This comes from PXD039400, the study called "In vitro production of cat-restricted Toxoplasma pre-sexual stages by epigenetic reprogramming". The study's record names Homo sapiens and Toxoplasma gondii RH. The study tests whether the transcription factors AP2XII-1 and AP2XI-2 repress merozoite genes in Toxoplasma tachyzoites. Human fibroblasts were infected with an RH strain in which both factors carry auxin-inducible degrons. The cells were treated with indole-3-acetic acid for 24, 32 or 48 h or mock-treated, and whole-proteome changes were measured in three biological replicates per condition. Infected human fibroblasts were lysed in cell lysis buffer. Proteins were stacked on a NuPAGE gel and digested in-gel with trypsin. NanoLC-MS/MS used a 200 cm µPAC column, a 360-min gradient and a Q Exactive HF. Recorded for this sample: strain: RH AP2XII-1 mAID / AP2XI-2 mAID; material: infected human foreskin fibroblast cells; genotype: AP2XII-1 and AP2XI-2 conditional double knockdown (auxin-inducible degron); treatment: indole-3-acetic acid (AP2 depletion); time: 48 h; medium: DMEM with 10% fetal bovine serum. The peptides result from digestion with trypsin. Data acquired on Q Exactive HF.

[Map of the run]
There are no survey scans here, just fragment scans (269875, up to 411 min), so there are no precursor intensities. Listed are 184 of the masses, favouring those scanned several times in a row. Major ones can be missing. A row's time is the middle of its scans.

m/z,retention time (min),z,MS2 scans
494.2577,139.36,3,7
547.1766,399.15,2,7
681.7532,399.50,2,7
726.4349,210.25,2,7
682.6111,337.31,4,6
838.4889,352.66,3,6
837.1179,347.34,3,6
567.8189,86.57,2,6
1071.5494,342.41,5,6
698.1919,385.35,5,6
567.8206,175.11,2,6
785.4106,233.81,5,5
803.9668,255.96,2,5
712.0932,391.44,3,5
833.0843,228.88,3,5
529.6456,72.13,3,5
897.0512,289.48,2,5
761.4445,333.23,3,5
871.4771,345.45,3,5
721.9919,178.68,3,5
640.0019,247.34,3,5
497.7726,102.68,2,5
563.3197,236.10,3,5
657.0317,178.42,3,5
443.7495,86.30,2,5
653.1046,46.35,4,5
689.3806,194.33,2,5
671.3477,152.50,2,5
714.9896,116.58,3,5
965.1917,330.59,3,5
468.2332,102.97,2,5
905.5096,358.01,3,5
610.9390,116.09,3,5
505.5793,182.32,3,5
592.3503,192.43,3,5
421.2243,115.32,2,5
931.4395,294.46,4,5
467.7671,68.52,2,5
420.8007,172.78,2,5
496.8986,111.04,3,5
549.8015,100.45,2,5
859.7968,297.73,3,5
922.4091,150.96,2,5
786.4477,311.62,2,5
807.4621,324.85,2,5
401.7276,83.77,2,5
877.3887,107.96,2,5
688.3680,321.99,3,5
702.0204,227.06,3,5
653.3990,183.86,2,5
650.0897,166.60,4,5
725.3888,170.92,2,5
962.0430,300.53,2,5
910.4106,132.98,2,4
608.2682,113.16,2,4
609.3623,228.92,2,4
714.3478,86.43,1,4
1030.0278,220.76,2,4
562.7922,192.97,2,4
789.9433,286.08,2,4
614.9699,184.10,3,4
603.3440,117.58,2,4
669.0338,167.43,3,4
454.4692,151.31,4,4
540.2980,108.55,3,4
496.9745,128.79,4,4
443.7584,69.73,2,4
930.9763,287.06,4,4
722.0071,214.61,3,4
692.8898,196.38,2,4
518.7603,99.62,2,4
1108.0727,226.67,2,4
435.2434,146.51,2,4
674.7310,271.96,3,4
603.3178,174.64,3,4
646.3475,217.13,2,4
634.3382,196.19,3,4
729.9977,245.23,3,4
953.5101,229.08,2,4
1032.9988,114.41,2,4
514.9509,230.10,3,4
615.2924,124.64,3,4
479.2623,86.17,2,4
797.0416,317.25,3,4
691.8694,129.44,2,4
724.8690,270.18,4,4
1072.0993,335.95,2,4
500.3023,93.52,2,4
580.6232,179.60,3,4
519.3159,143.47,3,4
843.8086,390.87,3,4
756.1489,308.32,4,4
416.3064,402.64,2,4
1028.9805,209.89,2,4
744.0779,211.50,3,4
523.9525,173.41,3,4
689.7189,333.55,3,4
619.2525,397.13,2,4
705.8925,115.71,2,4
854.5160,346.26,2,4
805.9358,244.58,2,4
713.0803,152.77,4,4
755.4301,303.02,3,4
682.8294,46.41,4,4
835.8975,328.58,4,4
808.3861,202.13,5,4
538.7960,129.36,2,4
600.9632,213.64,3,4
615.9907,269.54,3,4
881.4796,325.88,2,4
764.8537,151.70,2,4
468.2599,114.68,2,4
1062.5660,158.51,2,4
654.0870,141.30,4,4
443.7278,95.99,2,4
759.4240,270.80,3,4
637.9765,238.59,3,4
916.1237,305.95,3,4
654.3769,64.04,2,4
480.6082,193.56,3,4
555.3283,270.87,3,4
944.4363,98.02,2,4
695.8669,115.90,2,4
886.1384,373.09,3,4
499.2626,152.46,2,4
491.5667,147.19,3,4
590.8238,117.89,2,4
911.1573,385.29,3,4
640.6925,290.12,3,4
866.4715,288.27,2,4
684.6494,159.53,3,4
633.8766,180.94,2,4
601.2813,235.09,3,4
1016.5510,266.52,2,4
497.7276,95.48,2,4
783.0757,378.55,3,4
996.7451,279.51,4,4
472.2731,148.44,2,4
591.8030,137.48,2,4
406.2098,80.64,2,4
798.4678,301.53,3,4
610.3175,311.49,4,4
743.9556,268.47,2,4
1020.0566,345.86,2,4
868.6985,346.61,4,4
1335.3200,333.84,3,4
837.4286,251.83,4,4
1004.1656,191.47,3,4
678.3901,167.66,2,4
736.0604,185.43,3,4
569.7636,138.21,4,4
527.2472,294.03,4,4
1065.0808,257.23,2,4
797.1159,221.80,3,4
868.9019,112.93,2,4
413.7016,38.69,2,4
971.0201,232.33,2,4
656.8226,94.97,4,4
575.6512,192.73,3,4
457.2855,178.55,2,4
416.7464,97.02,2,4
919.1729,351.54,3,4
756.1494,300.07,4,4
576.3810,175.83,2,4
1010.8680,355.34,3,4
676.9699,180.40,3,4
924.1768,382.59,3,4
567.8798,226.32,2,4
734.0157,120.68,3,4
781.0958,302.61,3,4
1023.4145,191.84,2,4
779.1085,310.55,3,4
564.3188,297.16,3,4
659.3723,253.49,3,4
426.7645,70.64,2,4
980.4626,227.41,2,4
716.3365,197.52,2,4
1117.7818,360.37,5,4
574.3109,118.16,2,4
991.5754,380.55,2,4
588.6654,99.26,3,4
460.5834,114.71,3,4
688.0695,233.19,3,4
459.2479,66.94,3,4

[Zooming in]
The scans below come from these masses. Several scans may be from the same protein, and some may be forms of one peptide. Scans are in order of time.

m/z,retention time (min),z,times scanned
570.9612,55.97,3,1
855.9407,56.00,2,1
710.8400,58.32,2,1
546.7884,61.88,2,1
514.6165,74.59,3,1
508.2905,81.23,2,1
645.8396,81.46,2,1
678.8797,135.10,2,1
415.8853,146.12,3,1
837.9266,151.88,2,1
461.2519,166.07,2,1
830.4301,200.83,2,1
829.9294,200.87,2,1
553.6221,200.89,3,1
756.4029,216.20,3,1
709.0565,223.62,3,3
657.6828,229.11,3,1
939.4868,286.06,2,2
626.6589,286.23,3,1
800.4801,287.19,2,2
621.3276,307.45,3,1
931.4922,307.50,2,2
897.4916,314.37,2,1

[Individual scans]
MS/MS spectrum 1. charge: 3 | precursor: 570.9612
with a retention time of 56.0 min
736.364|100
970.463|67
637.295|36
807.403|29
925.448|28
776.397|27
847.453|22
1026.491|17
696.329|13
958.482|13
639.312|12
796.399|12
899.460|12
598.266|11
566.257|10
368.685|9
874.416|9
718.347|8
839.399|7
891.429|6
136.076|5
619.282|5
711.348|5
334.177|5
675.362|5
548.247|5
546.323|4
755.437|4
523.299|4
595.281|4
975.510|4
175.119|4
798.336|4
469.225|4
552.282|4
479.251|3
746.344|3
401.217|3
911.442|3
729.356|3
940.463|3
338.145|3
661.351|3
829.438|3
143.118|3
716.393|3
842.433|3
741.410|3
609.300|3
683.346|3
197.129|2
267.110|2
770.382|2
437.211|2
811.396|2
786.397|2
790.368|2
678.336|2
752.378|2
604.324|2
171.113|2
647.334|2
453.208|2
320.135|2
Interpretation: EHAVEAVQATENSVVK
ID confidence: 99%
Protein: Carrier superfamily protein (TGRH88_022340, Q1JSQ1, Toxoplasma gondii)
Peak labels: {"143.118": "internal-AV-CO", "171.113": "internal-AV", "267.110": "b2", "320.135": "b3-H2O", "338.145": "b3", "368.685": "b7++", "437.211": "b4", "479.251": "y9-H2O++", "546.323": "y5", "548.247": "b5-H2O", "566.257": "b5", "609.300": "a6", "619.282": "b6-H2O", "637.295": "b6", "675.362": "y6", "718.347": "b7-H2O", "736.364": "b7", "829.438": "y8-H2O", "847.453": "y8", "958.482": "y9-NH3", "975.510": "y9"}

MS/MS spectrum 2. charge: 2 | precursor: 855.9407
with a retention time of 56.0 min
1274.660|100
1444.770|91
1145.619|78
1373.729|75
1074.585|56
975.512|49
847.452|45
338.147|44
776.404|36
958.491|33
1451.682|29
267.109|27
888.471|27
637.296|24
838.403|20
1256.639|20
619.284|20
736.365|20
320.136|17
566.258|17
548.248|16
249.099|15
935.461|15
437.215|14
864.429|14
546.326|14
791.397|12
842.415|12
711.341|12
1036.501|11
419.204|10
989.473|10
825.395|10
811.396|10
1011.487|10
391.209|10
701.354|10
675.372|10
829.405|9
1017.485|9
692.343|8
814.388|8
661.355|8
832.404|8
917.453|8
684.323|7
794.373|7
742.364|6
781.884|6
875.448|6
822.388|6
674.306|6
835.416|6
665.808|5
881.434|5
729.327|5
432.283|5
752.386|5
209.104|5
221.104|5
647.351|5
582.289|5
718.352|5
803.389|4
Same neutral mass as scan 1, at another charge and at about the same time. The peaks in common include that scan's b4, b5, b6, b7, y5, y6, y8 and y9.
Interpretation: EHAVEAVQATENSVVK
ID confidence: 99%
Protein: Carrier superfamily protein (TGRH88_022340, Q1JSQ1, Toxoplasma gondii)
Peak labels: {"209.104": "internal-HA", "249.099": "b2-H2O", "267.109": "b2", "320.136": "b3-H2O", "338.147": "b3", "419.204": "b4-H2O", "432.283": "y4", "437.215": "b4", "546.326": "y5", "548.248": "b5-H2O", "566.258": "b5", "619.284": "b6-H2O", "637.296": "b6", "675.372": "y6", "718.352": "b7-H2O", "736.365": "b7", "847.452": "y8", "864.429": "b8", "917.453": "b9-H2O", "935.461": "b9", "958.491": "y9-NH3", "975.512": "y9", "1036.501": "b10", "1074.585": "y10", "1145.619": "y11", "1274.660": "y12", "1373.729": "y13", "1444.770": "y14"}

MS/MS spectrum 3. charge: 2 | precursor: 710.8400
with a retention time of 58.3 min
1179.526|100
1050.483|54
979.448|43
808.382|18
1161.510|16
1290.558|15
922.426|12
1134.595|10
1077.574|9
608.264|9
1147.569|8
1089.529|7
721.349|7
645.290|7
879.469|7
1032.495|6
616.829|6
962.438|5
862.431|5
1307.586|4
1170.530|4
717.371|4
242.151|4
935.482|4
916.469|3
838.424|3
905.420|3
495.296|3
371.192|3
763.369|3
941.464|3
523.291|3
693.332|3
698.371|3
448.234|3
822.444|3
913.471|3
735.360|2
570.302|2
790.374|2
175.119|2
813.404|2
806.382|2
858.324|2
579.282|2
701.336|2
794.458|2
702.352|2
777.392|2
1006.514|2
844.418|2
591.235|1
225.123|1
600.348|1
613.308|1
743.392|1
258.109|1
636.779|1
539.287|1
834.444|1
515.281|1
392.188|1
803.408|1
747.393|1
Interpretation: IQEAGNSLC(cam)C(cam)LR
ID confidence: 99%
Protein: Carrier superfamily protein (TGRH88_022340, Q1JSQ1, Toxoplasma gondii)
Peak labels: {"175.119": "y1", "225.123": "b2-NH3", "242.151": "b2", "258.109": "internal-QE", "371.192": "b3", "448.234": "y3", "591.235": "y4-NH3", "608.264": "y4", "645.290": "y11-H2O++", "721.349": "y5", "790.374": "y6-H2O", "808.382": "y6", "813.404": "b8", "922.426": "y7", "979.448": "y8", "1050.483": "y9", "1161.510": "y10-H2O", "1179.526": "y10", "1290.558": "y11-NH3", "1307.586": "y11"}
Probable second peptide in the scan: GEPGPTGLPGPPGER (2+), giving y8 822.444, y9 879.469, y11 1077.574, y12 1134.595

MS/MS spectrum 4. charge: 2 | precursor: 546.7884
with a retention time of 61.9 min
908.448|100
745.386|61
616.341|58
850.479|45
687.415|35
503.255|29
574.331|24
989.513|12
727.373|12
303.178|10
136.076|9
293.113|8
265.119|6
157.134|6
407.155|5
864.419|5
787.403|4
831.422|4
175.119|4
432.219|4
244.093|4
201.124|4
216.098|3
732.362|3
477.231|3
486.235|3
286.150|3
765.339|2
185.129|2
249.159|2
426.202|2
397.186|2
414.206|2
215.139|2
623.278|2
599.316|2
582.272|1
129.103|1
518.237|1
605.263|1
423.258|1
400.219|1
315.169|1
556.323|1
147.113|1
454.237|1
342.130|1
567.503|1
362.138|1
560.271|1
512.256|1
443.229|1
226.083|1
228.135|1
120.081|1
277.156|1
Interpretation: ALYEIAEQR
ID confidence: 99%
Protein: Carrier superfamily protein (TGRH88_022340, Q1JSQ1, Toxoplasma gondii)
Peak labels: {"136.076": "Imm-Y", "157.134": "a2", "175.119": "y1", "185.129": "b2", "249.159": "internal-LY-CO", "265.119": "internal-YE-CO", "277.156": "internal-LY", "286.150": "y2-NH3", "293.113": "internal-YE", "303.178": "y2", "414.206": "y3-H2O", "432.219": "y3", "477.231": "b4", "486.235": "y4-NH3", "503.255": "y4", "599.316": "y5-NH3", "616.341": "y5", "727.373": "y6-H2O", "745.386": "y6", "908.448": "y7"}

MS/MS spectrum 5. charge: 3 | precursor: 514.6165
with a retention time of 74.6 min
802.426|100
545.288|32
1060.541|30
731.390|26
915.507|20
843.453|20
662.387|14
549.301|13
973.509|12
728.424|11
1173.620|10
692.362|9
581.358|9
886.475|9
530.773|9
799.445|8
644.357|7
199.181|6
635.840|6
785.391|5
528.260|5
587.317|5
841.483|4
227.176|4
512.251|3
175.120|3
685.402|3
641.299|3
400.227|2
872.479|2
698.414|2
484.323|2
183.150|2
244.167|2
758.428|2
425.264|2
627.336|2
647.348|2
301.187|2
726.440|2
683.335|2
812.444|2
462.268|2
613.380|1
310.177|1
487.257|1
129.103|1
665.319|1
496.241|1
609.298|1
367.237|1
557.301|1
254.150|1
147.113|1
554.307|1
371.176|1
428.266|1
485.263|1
Interpretation: SAIPLSSSHLSSSLR
ID confidence: 99%
Protein: Carrier superfamily protein (TGRH88_022340, Q1JSQ1, Toxoplasma gondii)
Peak labels: {"175.120": "y1", "244.167": "a3", "254.150": "b3-H2O", "400.227": "y7++", "462.268": "y4", "487.257": "y9++", "530.773": "y10++", "549.301": "y5", "587.317": "y11++", "609.298": "internal-PLSSSH", "627.336": "y12-NH3++", "635.840": "y12++", "662.387": "y6", "799.445": "y7", "886.475": "y8", "973.509": "y9", "1060.541": "y10", "1173.620": "y11"}

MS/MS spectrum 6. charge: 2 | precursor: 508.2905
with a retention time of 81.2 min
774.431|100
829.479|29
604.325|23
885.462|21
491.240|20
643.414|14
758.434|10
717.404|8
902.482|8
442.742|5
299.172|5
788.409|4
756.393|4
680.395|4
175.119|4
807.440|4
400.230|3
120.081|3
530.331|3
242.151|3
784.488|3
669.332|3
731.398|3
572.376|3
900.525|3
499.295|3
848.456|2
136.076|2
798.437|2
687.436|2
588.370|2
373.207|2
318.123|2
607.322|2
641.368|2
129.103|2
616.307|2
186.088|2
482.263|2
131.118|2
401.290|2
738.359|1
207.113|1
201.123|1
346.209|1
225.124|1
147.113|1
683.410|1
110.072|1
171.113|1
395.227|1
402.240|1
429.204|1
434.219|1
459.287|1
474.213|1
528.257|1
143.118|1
Interpretation: LQGLLGVC(cam)R
ID confidence: 99%
Protein: Carrier superfamily protein (TGRH88_022340, Q1JSQ1, Toxoplasma gondii)
Peak labels: {"143.118": "internal-GL-CO", "171.113": "internal-GL", "175.119": "y1", "186.088": "internal-QG", "225.124": "b2-NH3", "242.151": "b2", "299.172": "b3", "318.123": "y2-NH3", "395.227": "b4-NH3", "434.219": "y3", "474.213": "y4-NH3", "491.240": "y4", "604.325": "y5", "717.404": "y6", "774.431": "y7", "885.462": "y8-NH3", "902.482": "y8"}

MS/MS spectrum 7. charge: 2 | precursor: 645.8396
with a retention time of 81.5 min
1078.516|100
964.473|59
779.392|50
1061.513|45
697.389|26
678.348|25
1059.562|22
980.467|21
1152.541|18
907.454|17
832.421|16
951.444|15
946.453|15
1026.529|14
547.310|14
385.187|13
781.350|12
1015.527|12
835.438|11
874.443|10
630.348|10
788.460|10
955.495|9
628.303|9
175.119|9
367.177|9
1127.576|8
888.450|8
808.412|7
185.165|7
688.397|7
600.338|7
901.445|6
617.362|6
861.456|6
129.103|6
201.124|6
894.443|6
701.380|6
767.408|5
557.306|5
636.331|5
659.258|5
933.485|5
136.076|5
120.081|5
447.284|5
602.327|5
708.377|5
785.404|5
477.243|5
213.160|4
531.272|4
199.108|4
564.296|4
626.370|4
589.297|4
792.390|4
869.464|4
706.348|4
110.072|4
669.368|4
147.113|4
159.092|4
Interpretation: VLNGQTMQMLR
ID confidence: 99%
Protein: Carrier superfamily protein (TGRH88_022340, Q1JSQ1, Toxoplasma gondii)
Peak labels: {"175.119": "y1", "185.165": "a2", "213.160": "b2", "678.348": "y5", "779.392": "y6", "907.454": "y7", "964.473": "y8", "1078.516": "y9"}

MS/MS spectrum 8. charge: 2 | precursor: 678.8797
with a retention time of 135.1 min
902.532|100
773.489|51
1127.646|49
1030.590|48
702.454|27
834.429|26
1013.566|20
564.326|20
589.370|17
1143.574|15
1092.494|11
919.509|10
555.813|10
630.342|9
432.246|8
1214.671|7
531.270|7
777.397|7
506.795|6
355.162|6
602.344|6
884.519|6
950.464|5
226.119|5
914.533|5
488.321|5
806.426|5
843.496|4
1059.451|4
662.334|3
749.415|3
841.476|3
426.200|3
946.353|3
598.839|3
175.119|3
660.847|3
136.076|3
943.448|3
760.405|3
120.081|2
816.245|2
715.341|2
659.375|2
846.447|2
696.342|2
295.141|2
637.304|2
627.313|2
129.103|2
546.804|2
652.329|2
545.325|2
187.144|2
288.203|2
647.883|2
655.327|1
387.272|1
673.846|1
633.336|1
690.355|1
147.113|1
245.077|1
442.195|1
Interpretation: AASPQEALTTVLR
ID confidence: 99%
Protein: Carrier superfamily protein (TGRH88_022340, Q1JSQ1, Toxoplasma gondii)
Peak labels: {"175.119": "y1", "226.119": "internal-PQ", "288.203": "y2", "355.162": "internal-PQE", "387.272": "y3", "426.200": "internal-PQEA", "442.195": "internal-SPQE", "488.321": "y4", "506.795": "y9-H2O++", "555.813": "y10-NH3++", "564.326": "y10++", "589.370": "y5", "598.839": "y11-H2O++", "702.454": "y6", "773.489": "y7", "884.519": "y8-H2O", "902.532": "y8", "1013.566": "y9-NH3", "1030.590": "y9", "1127.646": "y10", "1214.671": "y11"}

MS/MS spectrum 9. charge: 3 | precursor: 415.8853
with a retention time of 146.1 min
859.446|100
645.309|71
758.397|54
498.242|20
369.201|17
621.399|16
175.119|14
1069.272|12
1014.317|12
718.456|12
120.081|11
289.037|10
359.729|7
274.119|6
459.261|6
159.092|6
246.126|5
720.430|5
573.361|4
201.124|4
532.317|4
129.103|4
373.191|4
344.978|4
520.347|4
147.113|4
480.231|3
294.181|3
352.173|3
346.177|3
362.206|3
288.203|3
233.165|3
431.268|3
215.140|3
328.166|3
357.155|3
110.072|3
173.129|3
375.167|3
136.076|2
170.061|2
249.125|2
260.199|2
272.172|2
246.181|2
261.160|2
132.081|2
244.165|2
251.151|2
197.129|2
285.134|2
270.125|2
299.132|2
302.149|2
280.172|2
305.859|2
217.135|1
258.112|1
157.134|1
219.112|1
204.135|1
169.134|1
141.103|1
Interpretation: ISWTLFEGHR
ID confidence: 99%
Protein: Metallo-beta-lactamase domain-containing protein (TGRH88_075480, A0A7J6K3W5, Toxoplasma gondii)
Peak labels: {"110.072": "Imm-H", "120.081": "Imm-F", "159.092": "Imm-W", "173.129": "a2", "175.119": "y1", "197.129": "internal-TL-H2O", "201.124": "b2", "215.140": "internal-TL", "233.165": "internal-LF-CO", "246.126": "internal-SW-CO", "261.160": "internal-LF", "274.119": "internal-SW", "352.173": "y3-NH3", "357.155": "internal-SWT-H2O", "362.206": "internal-TLF", "369.201": "y3", "375.167": "internal-SWT", "480.231": "y4-H2O", "498.242": "y4", "645.309": "y5", "758.397": "y6", "859.446": "y7"}

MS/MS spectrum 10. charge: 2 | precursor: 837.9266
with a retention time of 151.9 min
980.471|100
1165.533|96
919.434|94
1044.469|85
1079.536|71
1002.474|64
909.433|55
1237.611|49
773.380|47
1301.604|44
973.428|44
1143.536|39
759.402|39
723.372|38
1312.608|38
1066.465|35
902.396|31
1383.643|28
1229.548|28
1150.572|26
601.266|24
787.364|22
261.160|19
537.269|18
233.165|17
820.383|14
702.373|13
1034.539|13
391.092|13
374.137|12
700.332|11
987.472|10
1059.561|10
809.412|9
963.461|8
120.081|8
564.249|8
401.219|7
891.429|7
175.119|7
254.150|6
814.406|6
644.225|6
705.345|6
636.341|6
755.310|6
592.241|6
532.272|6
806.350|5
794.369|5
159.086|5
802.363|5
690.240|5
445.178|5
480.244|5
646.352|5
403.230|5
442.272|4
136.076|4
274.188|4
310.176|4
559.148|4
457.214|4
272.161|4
Interpretation: LFLSAVAADSVGSM(ox)YK
ID confidence: 99%
Protein: Carrier superfamily protein (TGRH88_022340, Q1JSQ1, Toxoplasma gondii)
Peak labels: {"120.081": "Imm-F", "136.076": "Imm-Y", "233.165": "a2", "254.150": "internal-LSA-H2O", "261.160": "b2", "272.161": "internal-LSA", "310.176": "y2", "457.214": "y3", "480.244": "y4-CH4SO", "537.269": "y5-CH4SO", "601.266": "y5", "700.332": "y6", "723.372": "y7-CH4SO", "787.364": "y7", "902.396": "y8", "909.433": "y9-CH4SO", "973.428": "y9", "980.471": "y10-CH4SO", "1044.469": "y10", "1079.536": "y11-CH4SO", "1143.536": "y11", "1150.572": "y12-CH4SO", "1237.611": "y13-CH4SO", "1301.604": "y13"}

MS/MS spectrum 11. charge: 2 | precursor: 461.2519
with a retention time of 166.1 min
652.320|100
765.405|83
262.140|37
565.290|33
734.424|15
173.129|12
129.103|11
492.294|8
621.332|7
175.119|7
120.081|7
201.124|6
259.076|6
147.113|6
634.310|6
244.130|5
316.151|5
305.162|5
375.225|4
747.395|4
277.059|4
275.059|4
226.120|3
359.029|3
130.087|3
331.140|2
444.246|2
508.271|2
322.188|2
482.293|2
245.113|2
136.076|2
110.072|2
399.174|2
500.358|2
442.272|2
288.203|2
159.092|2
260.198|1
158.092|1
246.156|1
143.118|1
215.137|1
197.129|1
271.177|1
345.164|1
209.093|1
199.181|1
Interpretation: GVLSGWFR
ID confidence: 99%
Protein: Carrier superfamily protein (TGRH88_022340, Q1JSQ1, Toxoplasma gondii)
Peak labels: {"120.081": "Imm-F", "129.103": "a2", "158.092": "y1-NH3", "159.092": "Imm-W", "173.129": "internal-LS-CO", "175.119": "y1", "201.124": "internal-LS", "305.162": "y2-NH3", "322.188": "y2", "331.140": "internal-SGW", "508.271": "y3", "565.290": "y4", "634.310": "y5-H2O", "652.320": "y5", "765.405": "y6"}

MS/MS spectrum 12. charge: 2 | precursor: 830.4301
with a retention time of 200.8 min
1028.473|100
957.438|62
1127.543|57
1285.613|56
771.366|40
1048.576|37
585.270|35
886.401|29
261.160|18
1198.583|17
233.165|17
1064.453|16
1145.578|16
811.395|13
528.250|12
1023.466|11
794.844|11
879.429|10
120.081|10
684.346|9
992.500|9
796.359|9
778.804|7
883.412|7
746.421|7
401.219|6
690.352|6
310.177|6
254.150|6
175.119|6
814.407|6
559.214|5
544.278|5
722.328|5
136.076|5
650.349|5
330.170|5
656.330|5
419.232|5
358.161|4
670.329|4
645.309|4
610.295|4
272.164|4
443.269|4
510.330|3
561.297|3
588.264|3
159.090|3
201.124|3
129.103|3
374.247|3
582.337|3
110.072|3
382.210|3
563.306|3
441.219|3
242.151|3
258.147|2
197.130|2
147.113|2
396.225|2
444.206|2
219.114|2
Interpretation: LFLSAVAADSVGSMYK picked at isotope +1
ID confidence: 99%
Protein: Carrier superfamily protein (TGRH88_022340, Q1JSQ1, Toxoplasma gondii)
Peak labels: {"120.081": "Imm-F", "129.103": "y1-H2O", "136.076": "Imm-Y", "147.113": "y1", "201.124": "internal-LS", "233.165": "a2", "242.151": "internal-AVA", "258.147": "internal-SAV", "261.160": "b2", "310.177": "y2", "374.247": "b3", "419.232": "internal-FLSA", "441.219": "y3", "443.269": "b4-H2O", "528.250": "y4", "585.270": "y5", "684.346": "y6", "771.366": "y7", "886.401": "y8", "957.438": "y9", "1028.473": "y10", "1127.543": "y11", "1198.583": "y12", "1285.613": "y13"}

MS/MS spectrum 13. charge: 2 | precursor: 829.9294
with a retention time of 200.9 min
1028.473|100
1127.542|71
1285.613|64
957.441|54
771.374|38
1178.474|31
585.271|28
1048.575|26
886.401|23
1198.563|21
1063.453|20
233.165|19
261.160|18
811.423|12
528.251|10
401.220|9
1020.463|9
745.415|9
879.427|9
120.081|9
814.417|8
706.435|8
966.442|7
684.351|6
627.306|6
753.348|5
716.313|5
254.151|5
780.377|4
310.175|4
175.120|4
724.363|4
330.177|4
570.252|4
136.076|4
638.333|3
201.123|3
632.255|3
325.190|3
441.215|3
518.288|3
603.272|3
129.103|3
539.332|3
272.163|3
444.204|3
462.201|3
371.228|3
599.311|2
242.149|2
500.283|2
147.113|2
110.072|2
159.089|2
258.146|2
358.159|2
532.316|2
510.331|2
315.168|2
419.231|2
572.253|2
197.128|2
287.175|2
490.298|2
Compared with scan 10, the neutral mass is about 15.99 Da lighter. Shared peaks include that scan's b2 and y2. Shifted by that mass: that scan's y3 to 441.215, y5 to 585.271, y7 to 771.374, y8 to 886.401, y9 to 957.441.
Interpretation: LFLSAVAADSVGSMYK
ID confidence: 99%
Protein: Carrier superfamily protein (TGRH88_022340, Q1JSQ1, Toxoplasma gondii)
Peak labels: {"120.081": "Imm-F", "129.103": "y1-H2O", "136.076": "Imm-Y", "147.113": "y1", "201.123": "internal-LS", "233.165": "a2", "242.149": "internal-AVA", "254.151": "internal-LSA-H2O", "258.146": "internal-SAV", "261.160": "b2", "272.163": "internal-LSA", "310.175": "y2", "371.228": "internal-LSAV", "419.231": "internal-FLSA", "441.215": "y3", "528.251": "y4", "532.316": "b5", "585.271": "y5", "771.374": "y7", "886.401": "y8", "957.441": "y9", "1028.473": "y10", "1127.542": "y11", "1198.563": "y12", "1285.613": "y13"}

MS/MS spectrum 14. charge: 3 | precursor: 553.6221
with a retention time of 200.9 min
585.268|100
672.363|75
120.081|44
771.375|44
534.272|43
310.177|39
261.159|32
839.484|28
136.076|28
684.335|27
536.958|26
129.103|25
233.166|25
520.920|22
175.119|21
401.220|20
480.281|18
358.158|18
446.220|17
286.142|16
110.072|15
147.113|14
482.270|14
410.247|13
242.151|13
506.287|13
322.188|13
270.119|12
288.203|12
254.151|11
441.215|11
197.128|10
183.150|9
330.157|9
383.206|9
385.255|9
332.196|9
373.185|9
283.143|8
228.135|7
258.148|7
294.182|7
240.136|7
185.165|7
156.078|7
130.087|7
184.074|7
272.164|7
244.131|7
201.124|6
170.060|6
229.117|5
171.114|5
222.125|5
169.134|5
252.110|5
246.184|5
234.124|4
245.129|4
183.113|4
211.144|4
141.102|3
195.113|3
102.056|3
The same neutral mass as scan 13, in a different charge state and at about the same time. Recurring here: that scan's b2, y1, y2, y3, y5 and y7.
Interpretation: LFLSAVAADSVGSMYK
ID confidence: 90%
Protein: Carrier superfamily protein (TGRH88_022340, Q1JSQ1, Toxoplasma gondii)
Peak labels: {"120.081": "Imm-F", "129.103": "y1-H2O", "130.087": "y1-NH3", "136.076": "Imm-Y", "147.113": "y1", "233.166": "a2", "242.151": "internal-AVA", "244.131": "internal-SVG", "261.159": "b2", "310.177": "y2", "441.215": "y3", "585.268": "y5", "684.335": "y6", "771.375": "y7"}

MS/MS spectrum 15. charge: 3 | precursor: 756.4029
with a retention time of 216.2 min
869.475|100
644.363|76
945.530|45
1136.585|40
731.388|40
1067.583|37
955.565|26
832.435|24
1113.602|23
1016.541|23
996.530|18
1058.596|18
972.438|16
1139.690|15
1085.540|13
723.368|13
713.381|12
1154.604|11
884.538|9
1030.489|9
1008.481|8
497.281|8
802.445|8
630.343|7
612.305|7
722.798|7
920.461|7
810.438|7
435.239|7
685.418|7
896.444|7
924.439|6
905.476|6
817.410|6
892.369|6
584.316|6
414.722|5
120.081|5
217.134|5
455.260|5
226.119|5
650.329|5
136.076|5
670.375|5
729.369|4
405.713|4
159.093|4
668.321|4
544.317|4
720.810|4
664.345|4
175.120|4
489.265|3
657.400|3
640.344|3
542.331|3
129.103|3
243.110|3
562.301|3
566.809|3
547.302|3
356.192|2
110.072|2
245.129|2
Interpretation: FVLHFSPPAASPFPQPSLAEK
ID confidence: 99%
Protein: Metallo-beta-lactamase domain-containing protein (TGRH88_075480, A0A7J6K3W5, Toxoplasma gondii)
Peak labels: {"110.072": "Imm-H", "120.081": "Imm-F", "129.103": "y1-H2O", "217.134": "internal-PF-CO", "226.119": "internal-PQ", "245.129": "internal-PF", "405.713": "b7-H2O++", "414.722": "b7++", "435.239": "y8++", "497.281": "b4", "547.302": "y5", "644.363": "b5", "713.381": "b6-H2O", "731.388": "b6", "810.438": "b7-H2O", "869.475": "y8", "996.530": "b9", "1016.541": "y9", "1067.583": "b10", "1113.602": "y10", "1136.585": "b11-H2O", "1154.604": "b11"}

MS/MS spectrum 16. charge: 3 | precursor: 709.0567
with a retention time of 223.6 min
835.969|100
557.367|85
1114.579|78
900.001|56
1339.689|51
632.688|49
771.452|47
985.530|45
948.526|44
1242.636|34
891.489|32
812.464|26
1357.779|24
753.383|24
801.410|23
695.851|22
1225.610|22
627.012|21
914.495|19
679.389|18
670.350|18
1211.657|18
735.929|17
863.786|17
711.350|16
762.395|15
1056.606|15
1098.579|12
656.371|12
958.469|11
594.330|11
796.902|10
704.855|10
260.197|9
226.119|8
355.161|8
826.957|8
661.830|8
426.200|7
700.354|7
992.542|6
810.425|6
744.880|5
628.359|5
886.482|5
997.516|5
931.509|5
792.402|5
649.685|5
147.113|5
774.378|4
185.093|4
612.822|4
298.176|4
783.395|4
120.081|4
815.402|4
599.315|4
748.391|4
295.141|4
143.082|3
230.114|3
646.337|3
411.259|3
Against scan 8, this peptide measures about 768.40 Da heavier. Moved by the same mass, divided by the ion's charge: scan 8's y2 to 1056.606 (y9 here), y5 to 1357.779 (y12 here), y10++ to 948.526 (y17++ here).
Interpretation: AASPQEALTTVLRDDPSILK
ID confidence: 99%
Protein: Carrier superfamily protein (TGRH88_022340, Q1JSQ1, Toxoplasma gondii)
Peak labels: {"143.082": "b2", "147.113": "y1", "185.093": "internal-SP", "226.119": "internal-PQ", "230.114": "b3", "260.197": "y2", "298.176": "internal-PSI", "355.161": "internal-PQE", "411.259": "internal-PSIL", "426.200": "internal-PQEA", "557.367": "y5", "632.688": "y17+++", "679.389": "y12++", "735.929": "y13++", "771.452": "y14++", "835.969": "y15++", "891.489": "y16-NH3++", "900.001": "y16++", "948.526": "y17++", "1056.606": "y9", "1357.779": "y12"}

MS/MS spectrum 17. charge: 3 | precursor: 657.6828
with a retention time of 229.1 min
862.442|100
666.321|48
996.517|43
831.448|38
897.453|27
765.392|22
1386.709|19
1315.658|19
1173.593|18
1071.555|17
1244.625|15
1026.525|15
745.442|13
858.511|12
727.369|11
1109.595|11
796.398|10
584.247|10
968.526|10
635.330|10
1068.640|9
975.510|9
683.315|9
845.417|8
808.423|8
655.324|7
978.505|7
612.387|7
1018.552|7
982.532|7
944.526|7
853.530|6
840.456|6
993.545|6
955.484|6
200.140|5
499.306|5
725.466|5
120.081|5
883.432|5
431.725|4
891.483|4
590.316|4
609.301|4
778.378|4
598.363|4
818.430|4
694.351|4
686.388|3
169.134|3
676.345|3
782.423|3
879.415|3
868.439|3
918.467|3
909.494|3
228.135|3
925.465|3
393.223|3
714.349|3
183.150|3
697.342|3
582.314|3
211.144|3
Interpretation: LSLPSHFDVLPVGSEAFR
ID confidence: 90%
Protein: Metallo-beta-lactamase domain-containing protein (TGRH88_075480, A0A7J6K3W5, Toxoplasma gondii)
Peak labels: {"120.081": "Imm-F", "183.150": "internal-LP-CO", "211.144": "internal-LP", "393.223": "y3", "431.725": "y8++", "584.247": "internal-PSHFD", "609.301": "y5", "666.321": "y6", "683.315": "internal-PSHFDV", "765.392": "y7", "782.423": "b7", "845.417": "y8-NH3", "862.442": "y8", "897.453": "b8", "968.526": "a9", "975.510": "y9", "978.505": "b9-H2O", "996.517": "b9", "1109.595": "b10"}
Probable second peptide in the scan: NLAGEVAAAFADIHGEEKK (3+), giving b2 228.135, y5 590.316, y6 727.369, y7 840.456, y8 955.484, y9 1026.525, y10 1173.593, y11 1244.625, y12 1315.658, y13 1386.709

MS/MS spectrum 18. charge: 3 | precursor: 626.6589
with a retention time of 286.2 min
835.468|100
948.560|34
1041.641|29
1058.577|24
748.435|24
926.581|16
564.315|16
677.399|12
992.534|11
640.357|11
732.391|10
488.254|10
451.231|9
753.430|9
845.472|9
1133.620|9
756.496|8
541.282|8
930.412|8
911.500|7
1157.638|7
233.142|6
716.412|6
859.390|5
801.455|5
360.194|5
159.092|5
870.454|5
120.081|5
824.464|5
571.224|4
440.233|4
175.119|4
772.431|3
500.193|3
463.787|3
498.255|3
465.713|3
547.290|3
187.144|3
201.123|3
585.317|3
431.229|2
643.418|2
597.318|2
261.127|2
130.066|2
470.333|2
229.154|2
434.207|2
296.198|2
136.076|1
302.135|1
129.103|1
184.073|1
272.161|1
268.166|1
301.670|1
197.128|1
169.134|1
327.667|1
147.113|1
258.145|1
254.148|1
Interpretation: M(ox)LVAGPC(cam)NALSALLFER
ID confidence: 99%
Protein: Carrier superfamily protein (TGRH88_022340, Q1JSQ1, Toxoplasma gondii)
Peak labels: {"120.081": "Imm-F", "175.119": "y1", "197.128": "b2-CH4SO", "201.123": "internal-LS", "254.148": "internal-ALS-H2O", "261.127": "b2", "272.161": "internal-ALS", "296.198": "b3-CH4SO", "360.194": "b3", "431.229": "b4", "434.207": "y3-NH3", "451.231": "y3", "488.254": "b5", "547.290": "y4-NH3", "564.315": "y4", "677.399": "y5", "748.435": "y6", "835.468": "y7", "859.390": "b8", "930.412": "b9", "948.560": "y8", "1133.620": "y10"}

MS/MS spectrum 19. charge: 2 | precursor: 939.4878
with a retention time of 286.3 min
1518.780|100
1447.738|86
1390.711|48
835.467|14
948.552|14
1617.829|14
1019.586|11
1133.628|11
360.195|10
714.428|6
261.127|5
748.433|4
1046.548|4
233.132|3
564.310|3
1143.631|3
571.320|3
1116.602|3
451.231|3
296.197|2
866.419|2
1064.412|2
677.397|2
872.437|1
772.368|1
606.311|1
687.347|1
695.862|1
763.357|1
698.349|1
Same neutral mass as scan 18, at another charge and at about the same time. Shared peaks include scan 18's b3, y3, y4, y5, y6, y7, y8 and y10.
Interpretation: M(ox)LVAGPC(cam)NALSALLFER
ID confidence: 99%
Protein: Carrier superfamily protein (TGRH88_022340, Q1JSQ1, Toxoplasma gondii)
Peak labels: {"233.132": "a2", "261.127": "b2", "296.197": "b3-CH4SO", "360.195": "b3", "451.231": "y3", "564.310": "y4", "677.397": "y5", "687.347": "y12-NH3++", "695.862": "y12++", "748.433": "y6", "835.467": "y7", "866.419": "b9-CH4SO", "948.552": "y8", "1019.586": "y9", "1116.602": "y10-NH3", "1133.628": "y10", "1390.711": "y12", "1447.738": "y13", "1518.780": "y14", "1617.829": "y15"}

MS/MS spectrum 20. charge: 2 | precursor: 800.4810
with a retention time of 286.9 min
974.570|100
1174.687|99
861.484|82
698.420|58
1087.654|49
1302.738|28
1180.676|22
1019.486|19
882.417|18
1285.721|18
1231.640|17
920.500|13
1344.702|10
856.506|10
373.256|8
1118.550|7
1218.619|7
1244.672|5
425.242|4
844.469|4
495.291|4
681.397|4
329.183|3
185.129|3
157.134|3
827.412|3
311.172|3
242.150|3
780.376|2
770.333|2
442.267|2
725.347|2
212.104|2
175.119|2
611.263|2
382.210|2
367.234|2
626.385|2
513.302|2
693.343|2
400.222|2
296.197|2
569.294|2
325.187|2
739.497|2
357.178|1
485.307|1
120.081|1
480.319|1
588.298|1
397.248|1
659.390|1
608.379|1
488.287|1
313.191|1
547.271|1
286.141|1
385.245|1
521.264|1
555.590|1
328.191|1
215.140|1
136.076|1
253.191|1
Interpretation: LAIQSLLYPIDVVR
ID confidence: 99%
Protein: Carrier superfamily protein (TGRH88_022340, Q1JSQ1, Toxoplasma gondii)
Peak labels: {"136.076": "Imm-Y", "157.134": "a2", "175.119": "y1", "185.129": "b2", "242.150": "internal-IQ", "311.172": "internal-IQS-H2O", "329.183": "internal-IQS", "373.256": "y3", "400.222": "internal-AIQS", "425.242": "internal-PIDV", "442.267": "internal-IQSL", "485.307": "a5", "488.287": "y4", "495.291": "b5-H2O", "513.302": "b5", "608.379": "b6-H2O", "626.385": "b6", "681.397": "y6-NH3", "698.420": "y6", "861.484": "y7", "974.570": "y8", "1087.654": "y9", "1174.687": "y10", "1285.721": "y11-NH3", "1302.738": "y11"}
Probable second peptide in the scan: AIDGLGTTIDVILVHGTLYEGDK (3+), giving b4 357.178, y8 882.417, y9 1019.486, y10 1118.550, y11 1231.640

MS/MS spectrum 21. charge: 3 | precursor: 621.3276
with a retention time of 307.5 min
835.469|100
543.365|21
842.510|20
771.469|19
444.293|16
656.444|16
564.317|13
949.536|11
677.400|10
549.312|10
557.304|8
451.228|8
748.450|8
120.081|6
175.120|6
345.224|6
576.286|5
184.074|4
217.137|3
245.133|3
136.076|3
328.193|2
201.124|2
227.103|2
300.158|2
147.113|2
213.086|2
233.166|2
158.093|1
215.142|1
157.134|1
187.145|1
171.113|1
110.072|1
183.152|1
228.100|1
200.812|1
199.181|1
Relative to scan 18, the neutral mass is about 15.99 Da lighter. Shared peaks include scan 18's y1, y3, y4, y5 and y7. Shifted by that mass: scan 18's b2 to 245.133.
Interpretation: MLVAGPC(cam)NALSALLFER
ID confidence: 90%
Protein: Carrier superfamily protein (TGRH88_022340, Q1JSQ1, Toxoplasma gondii)
Peak labels: {"120.081": "Imm-F", "158.093": "y1-NH3", "171.113": "internal-VA", "175.120": "y1", "201.124": "internal-LS", "217.137": "a2", "245.133": "b2", "451.228": "y3", "564.317": "y4", "677.400": "y5", "835.469": "y7"}

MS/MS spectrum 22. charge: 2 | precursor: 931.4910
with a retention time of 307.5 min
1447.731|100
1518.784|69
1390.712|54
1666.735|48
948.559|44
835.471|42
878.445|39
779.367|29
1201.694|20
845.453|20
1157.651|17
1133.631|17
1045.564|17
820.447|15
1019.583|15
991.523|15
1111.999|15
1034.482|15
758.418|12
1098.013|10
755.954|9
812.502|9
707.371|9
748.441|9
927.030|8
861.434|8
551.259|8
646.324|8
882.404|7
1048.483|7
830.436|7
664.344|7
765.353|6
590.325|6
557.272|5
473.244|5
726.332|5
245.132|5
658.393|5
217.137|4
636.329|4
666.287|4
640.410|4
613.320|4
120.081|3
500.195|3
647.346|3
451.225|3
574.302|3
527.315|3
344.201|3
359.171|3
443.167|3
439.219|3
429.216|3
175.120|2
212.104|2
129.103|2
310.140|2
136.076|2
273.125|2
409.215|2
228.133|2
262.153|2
The same neutral mass as scan 21, at another charge and at about the same time. Recurring here: scan 21's b2, y1, y3 and y7.
Interpretation: MLVAGPC(cam)NALSALLFER
ID confidence: 99%
Protein: Carrier superfamily protein (TGRH88_022340, Q1JSQ1, Toxoplasma gondii)
Peak labels: {"120.081": "Imm-F", "175.120": "y1", "217.137": "a2", "228.133": "internal-VAG", "245.132": "b2", "344.201": "b3", "451.225": "y3", "647.346": "y11++", "748.441": "y6", "835.471": "y7", "948.559": "y8", "1019.583": "y9", "1133.631": "y10", "1390.712": "y12", "1447.731": "y13", "1518.784": "y14"}

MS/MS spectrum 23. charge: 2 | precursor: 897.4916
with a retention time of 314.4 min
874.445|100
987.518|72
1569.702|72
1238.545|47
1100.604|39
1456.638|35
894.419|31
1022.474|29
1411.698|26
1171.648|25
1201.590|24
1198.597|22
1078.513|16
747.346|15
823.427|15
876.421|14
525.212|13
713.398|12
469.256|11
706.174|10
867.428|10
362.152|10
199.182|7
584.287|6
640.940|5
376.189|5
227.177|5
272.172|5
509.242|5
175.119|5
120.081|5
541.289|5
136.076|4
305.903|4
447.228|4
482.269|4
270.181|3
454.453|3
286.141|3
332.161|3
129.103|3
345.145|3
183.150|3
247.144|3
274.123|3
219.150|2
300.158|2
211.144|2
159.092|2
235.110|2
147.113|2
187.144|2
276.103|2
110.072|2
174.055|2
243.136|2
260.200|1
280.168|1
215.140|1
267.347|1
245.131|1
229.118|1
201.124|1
Interpretation: FVFDLAILPVGGYEPR picked at isotope +1
ID confidence: 99%
Protein: Metallo-beta-lactamase domain-containing protein (TGRH88_075480, A0A7J6K3W5, Toxoplasma gondii)
Peak labels: {"120.081": "Imm-F", "136.076": "Imm-Y", "175.119": "y1", "219.150": "a2", "247.144": "b2", "272.172": "y2", "300.158": "internal-DLA", "376.189": "internal-FDL", "447.228": "internal-FDLA", "509.242": "b4", "874.445": "y8", "987.518": "y9", "1100.604": "y10", "1171.648": "y11"}

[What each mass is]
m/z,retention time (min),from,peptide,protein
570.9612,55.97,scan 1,EHAVEAVQATENSVVK,Carrier superfamily protein (Q1JSQ1)
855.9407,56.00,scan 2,EHAVEAVQATENSVVK,Carrier superfamily protein (Q1JSQ1)
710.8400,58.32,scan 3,IQEAGNSLC(cam)C(cam)LR,Carrier superfamily protein (Q1JSQ1)
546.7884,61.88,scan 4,ALYEIAEQR,Carrier superfamily protein (Q1JSQ1)
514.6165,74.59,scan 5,SAIPLSSSHLSSSLR,Carrier superfamily protein (Q1JSQ1)
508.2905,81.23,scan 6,LQGLLGVC(cam)R,Carrier superfamily protein (Q1JSQ1)
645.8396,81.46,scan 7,VLNGQTMQMLR,Carrier superfamily protein (Q1JSQ1)
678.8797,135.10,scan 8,AASPQEALTTVLR,Carrier superfamily protein (Q1JSQ1)
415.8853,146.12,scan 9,ISWTLFEGHR,Metallo-beta-lactamase domain-containing protein (A0A7J6K3W5)
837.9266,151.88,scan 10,LFLSAVAADSVGSM(ox)YK,Carrier superfamily protein (Q1JSQ1)
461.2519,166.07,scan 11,GVLSGWFR,Carrier superfamily protein (Q1JSQ1)
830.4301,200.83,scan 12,LFLSAVAADSVGSMYK picked at isotope +1,Carrier superfamily protein (Q1JSQ1)
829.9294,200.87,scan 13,LFLSAVAADSVGSMYK,Carrier superfamily protein (Q1JSQ1)
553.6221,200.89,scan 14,LFLSAVAADSVGSMYK,Carrier superfamily protein (Q1JSQ1)
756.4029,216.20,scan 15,FVLHFSPPAASPFPQPSLAEK,Metallo-beta-lactamase domain-containing protein (A0A7J6K3W5)
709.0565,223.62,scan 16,AASPQEALTTVLRDDPSILK,Carrier superfamily protein (Q1JSQ1)
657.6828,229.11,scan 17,LSLPSHFDVLPVGSEAFR,Metallo-beta-lactamase domain-containing protein (A0A7J6K3W5)
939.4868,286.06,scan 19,M(ox)LVAGPC(cam)NALSALLFER,Carrier superfamily protein (Q1JSQ1)
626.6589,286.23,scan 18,M(ox)LVAGPC(cam)NALSALLFER,Carrier superfamily protein (Q1JSQ1)
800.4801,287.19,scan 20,LAIQSLLYPIDVVR,Carrier superfamily protein (Q1JSQ1)
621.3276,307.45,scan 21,MLVAGPC(cam)NALSALLFER,Carrier superfamily protein (Q1JSQ1)
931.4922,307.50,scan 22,MLVAGPC(cam)NALSALLFER,Carrier superfamily protein (Q1JSQ1)
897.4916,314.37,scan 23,FVFDLAILPVGGYEPR picked at isotope +1,Metallo-beta-lactamase domain-containing protein (A0A7J6K3W5)

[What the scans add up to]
- Scans 1, 2, 3, 4, 5, 6, 7, 8, 10, 11, 12, 13, 14, 16, 18, 19, 20, 21 and 22: 12 peptides of Carrier superfamily protein (TGRH88_022340, Q1JSQ1, Toxoplasma gondii). These scans cover residues 139-153, 233-248, 250-261, 293-306, 366-381, 396-415, 433-443, 609-634 and 640-656 of its 670 residues.
- Scans 9, 15, 17 and 23: 4 peptides of Metallo-beta-lactamase domain-containing protein (TGRH88_075480, A0A7J6K3W5, Toxoplasma gondii). These scans cover residues 90-110, 130-139, 530-545 and 569-586 of its 660 residues.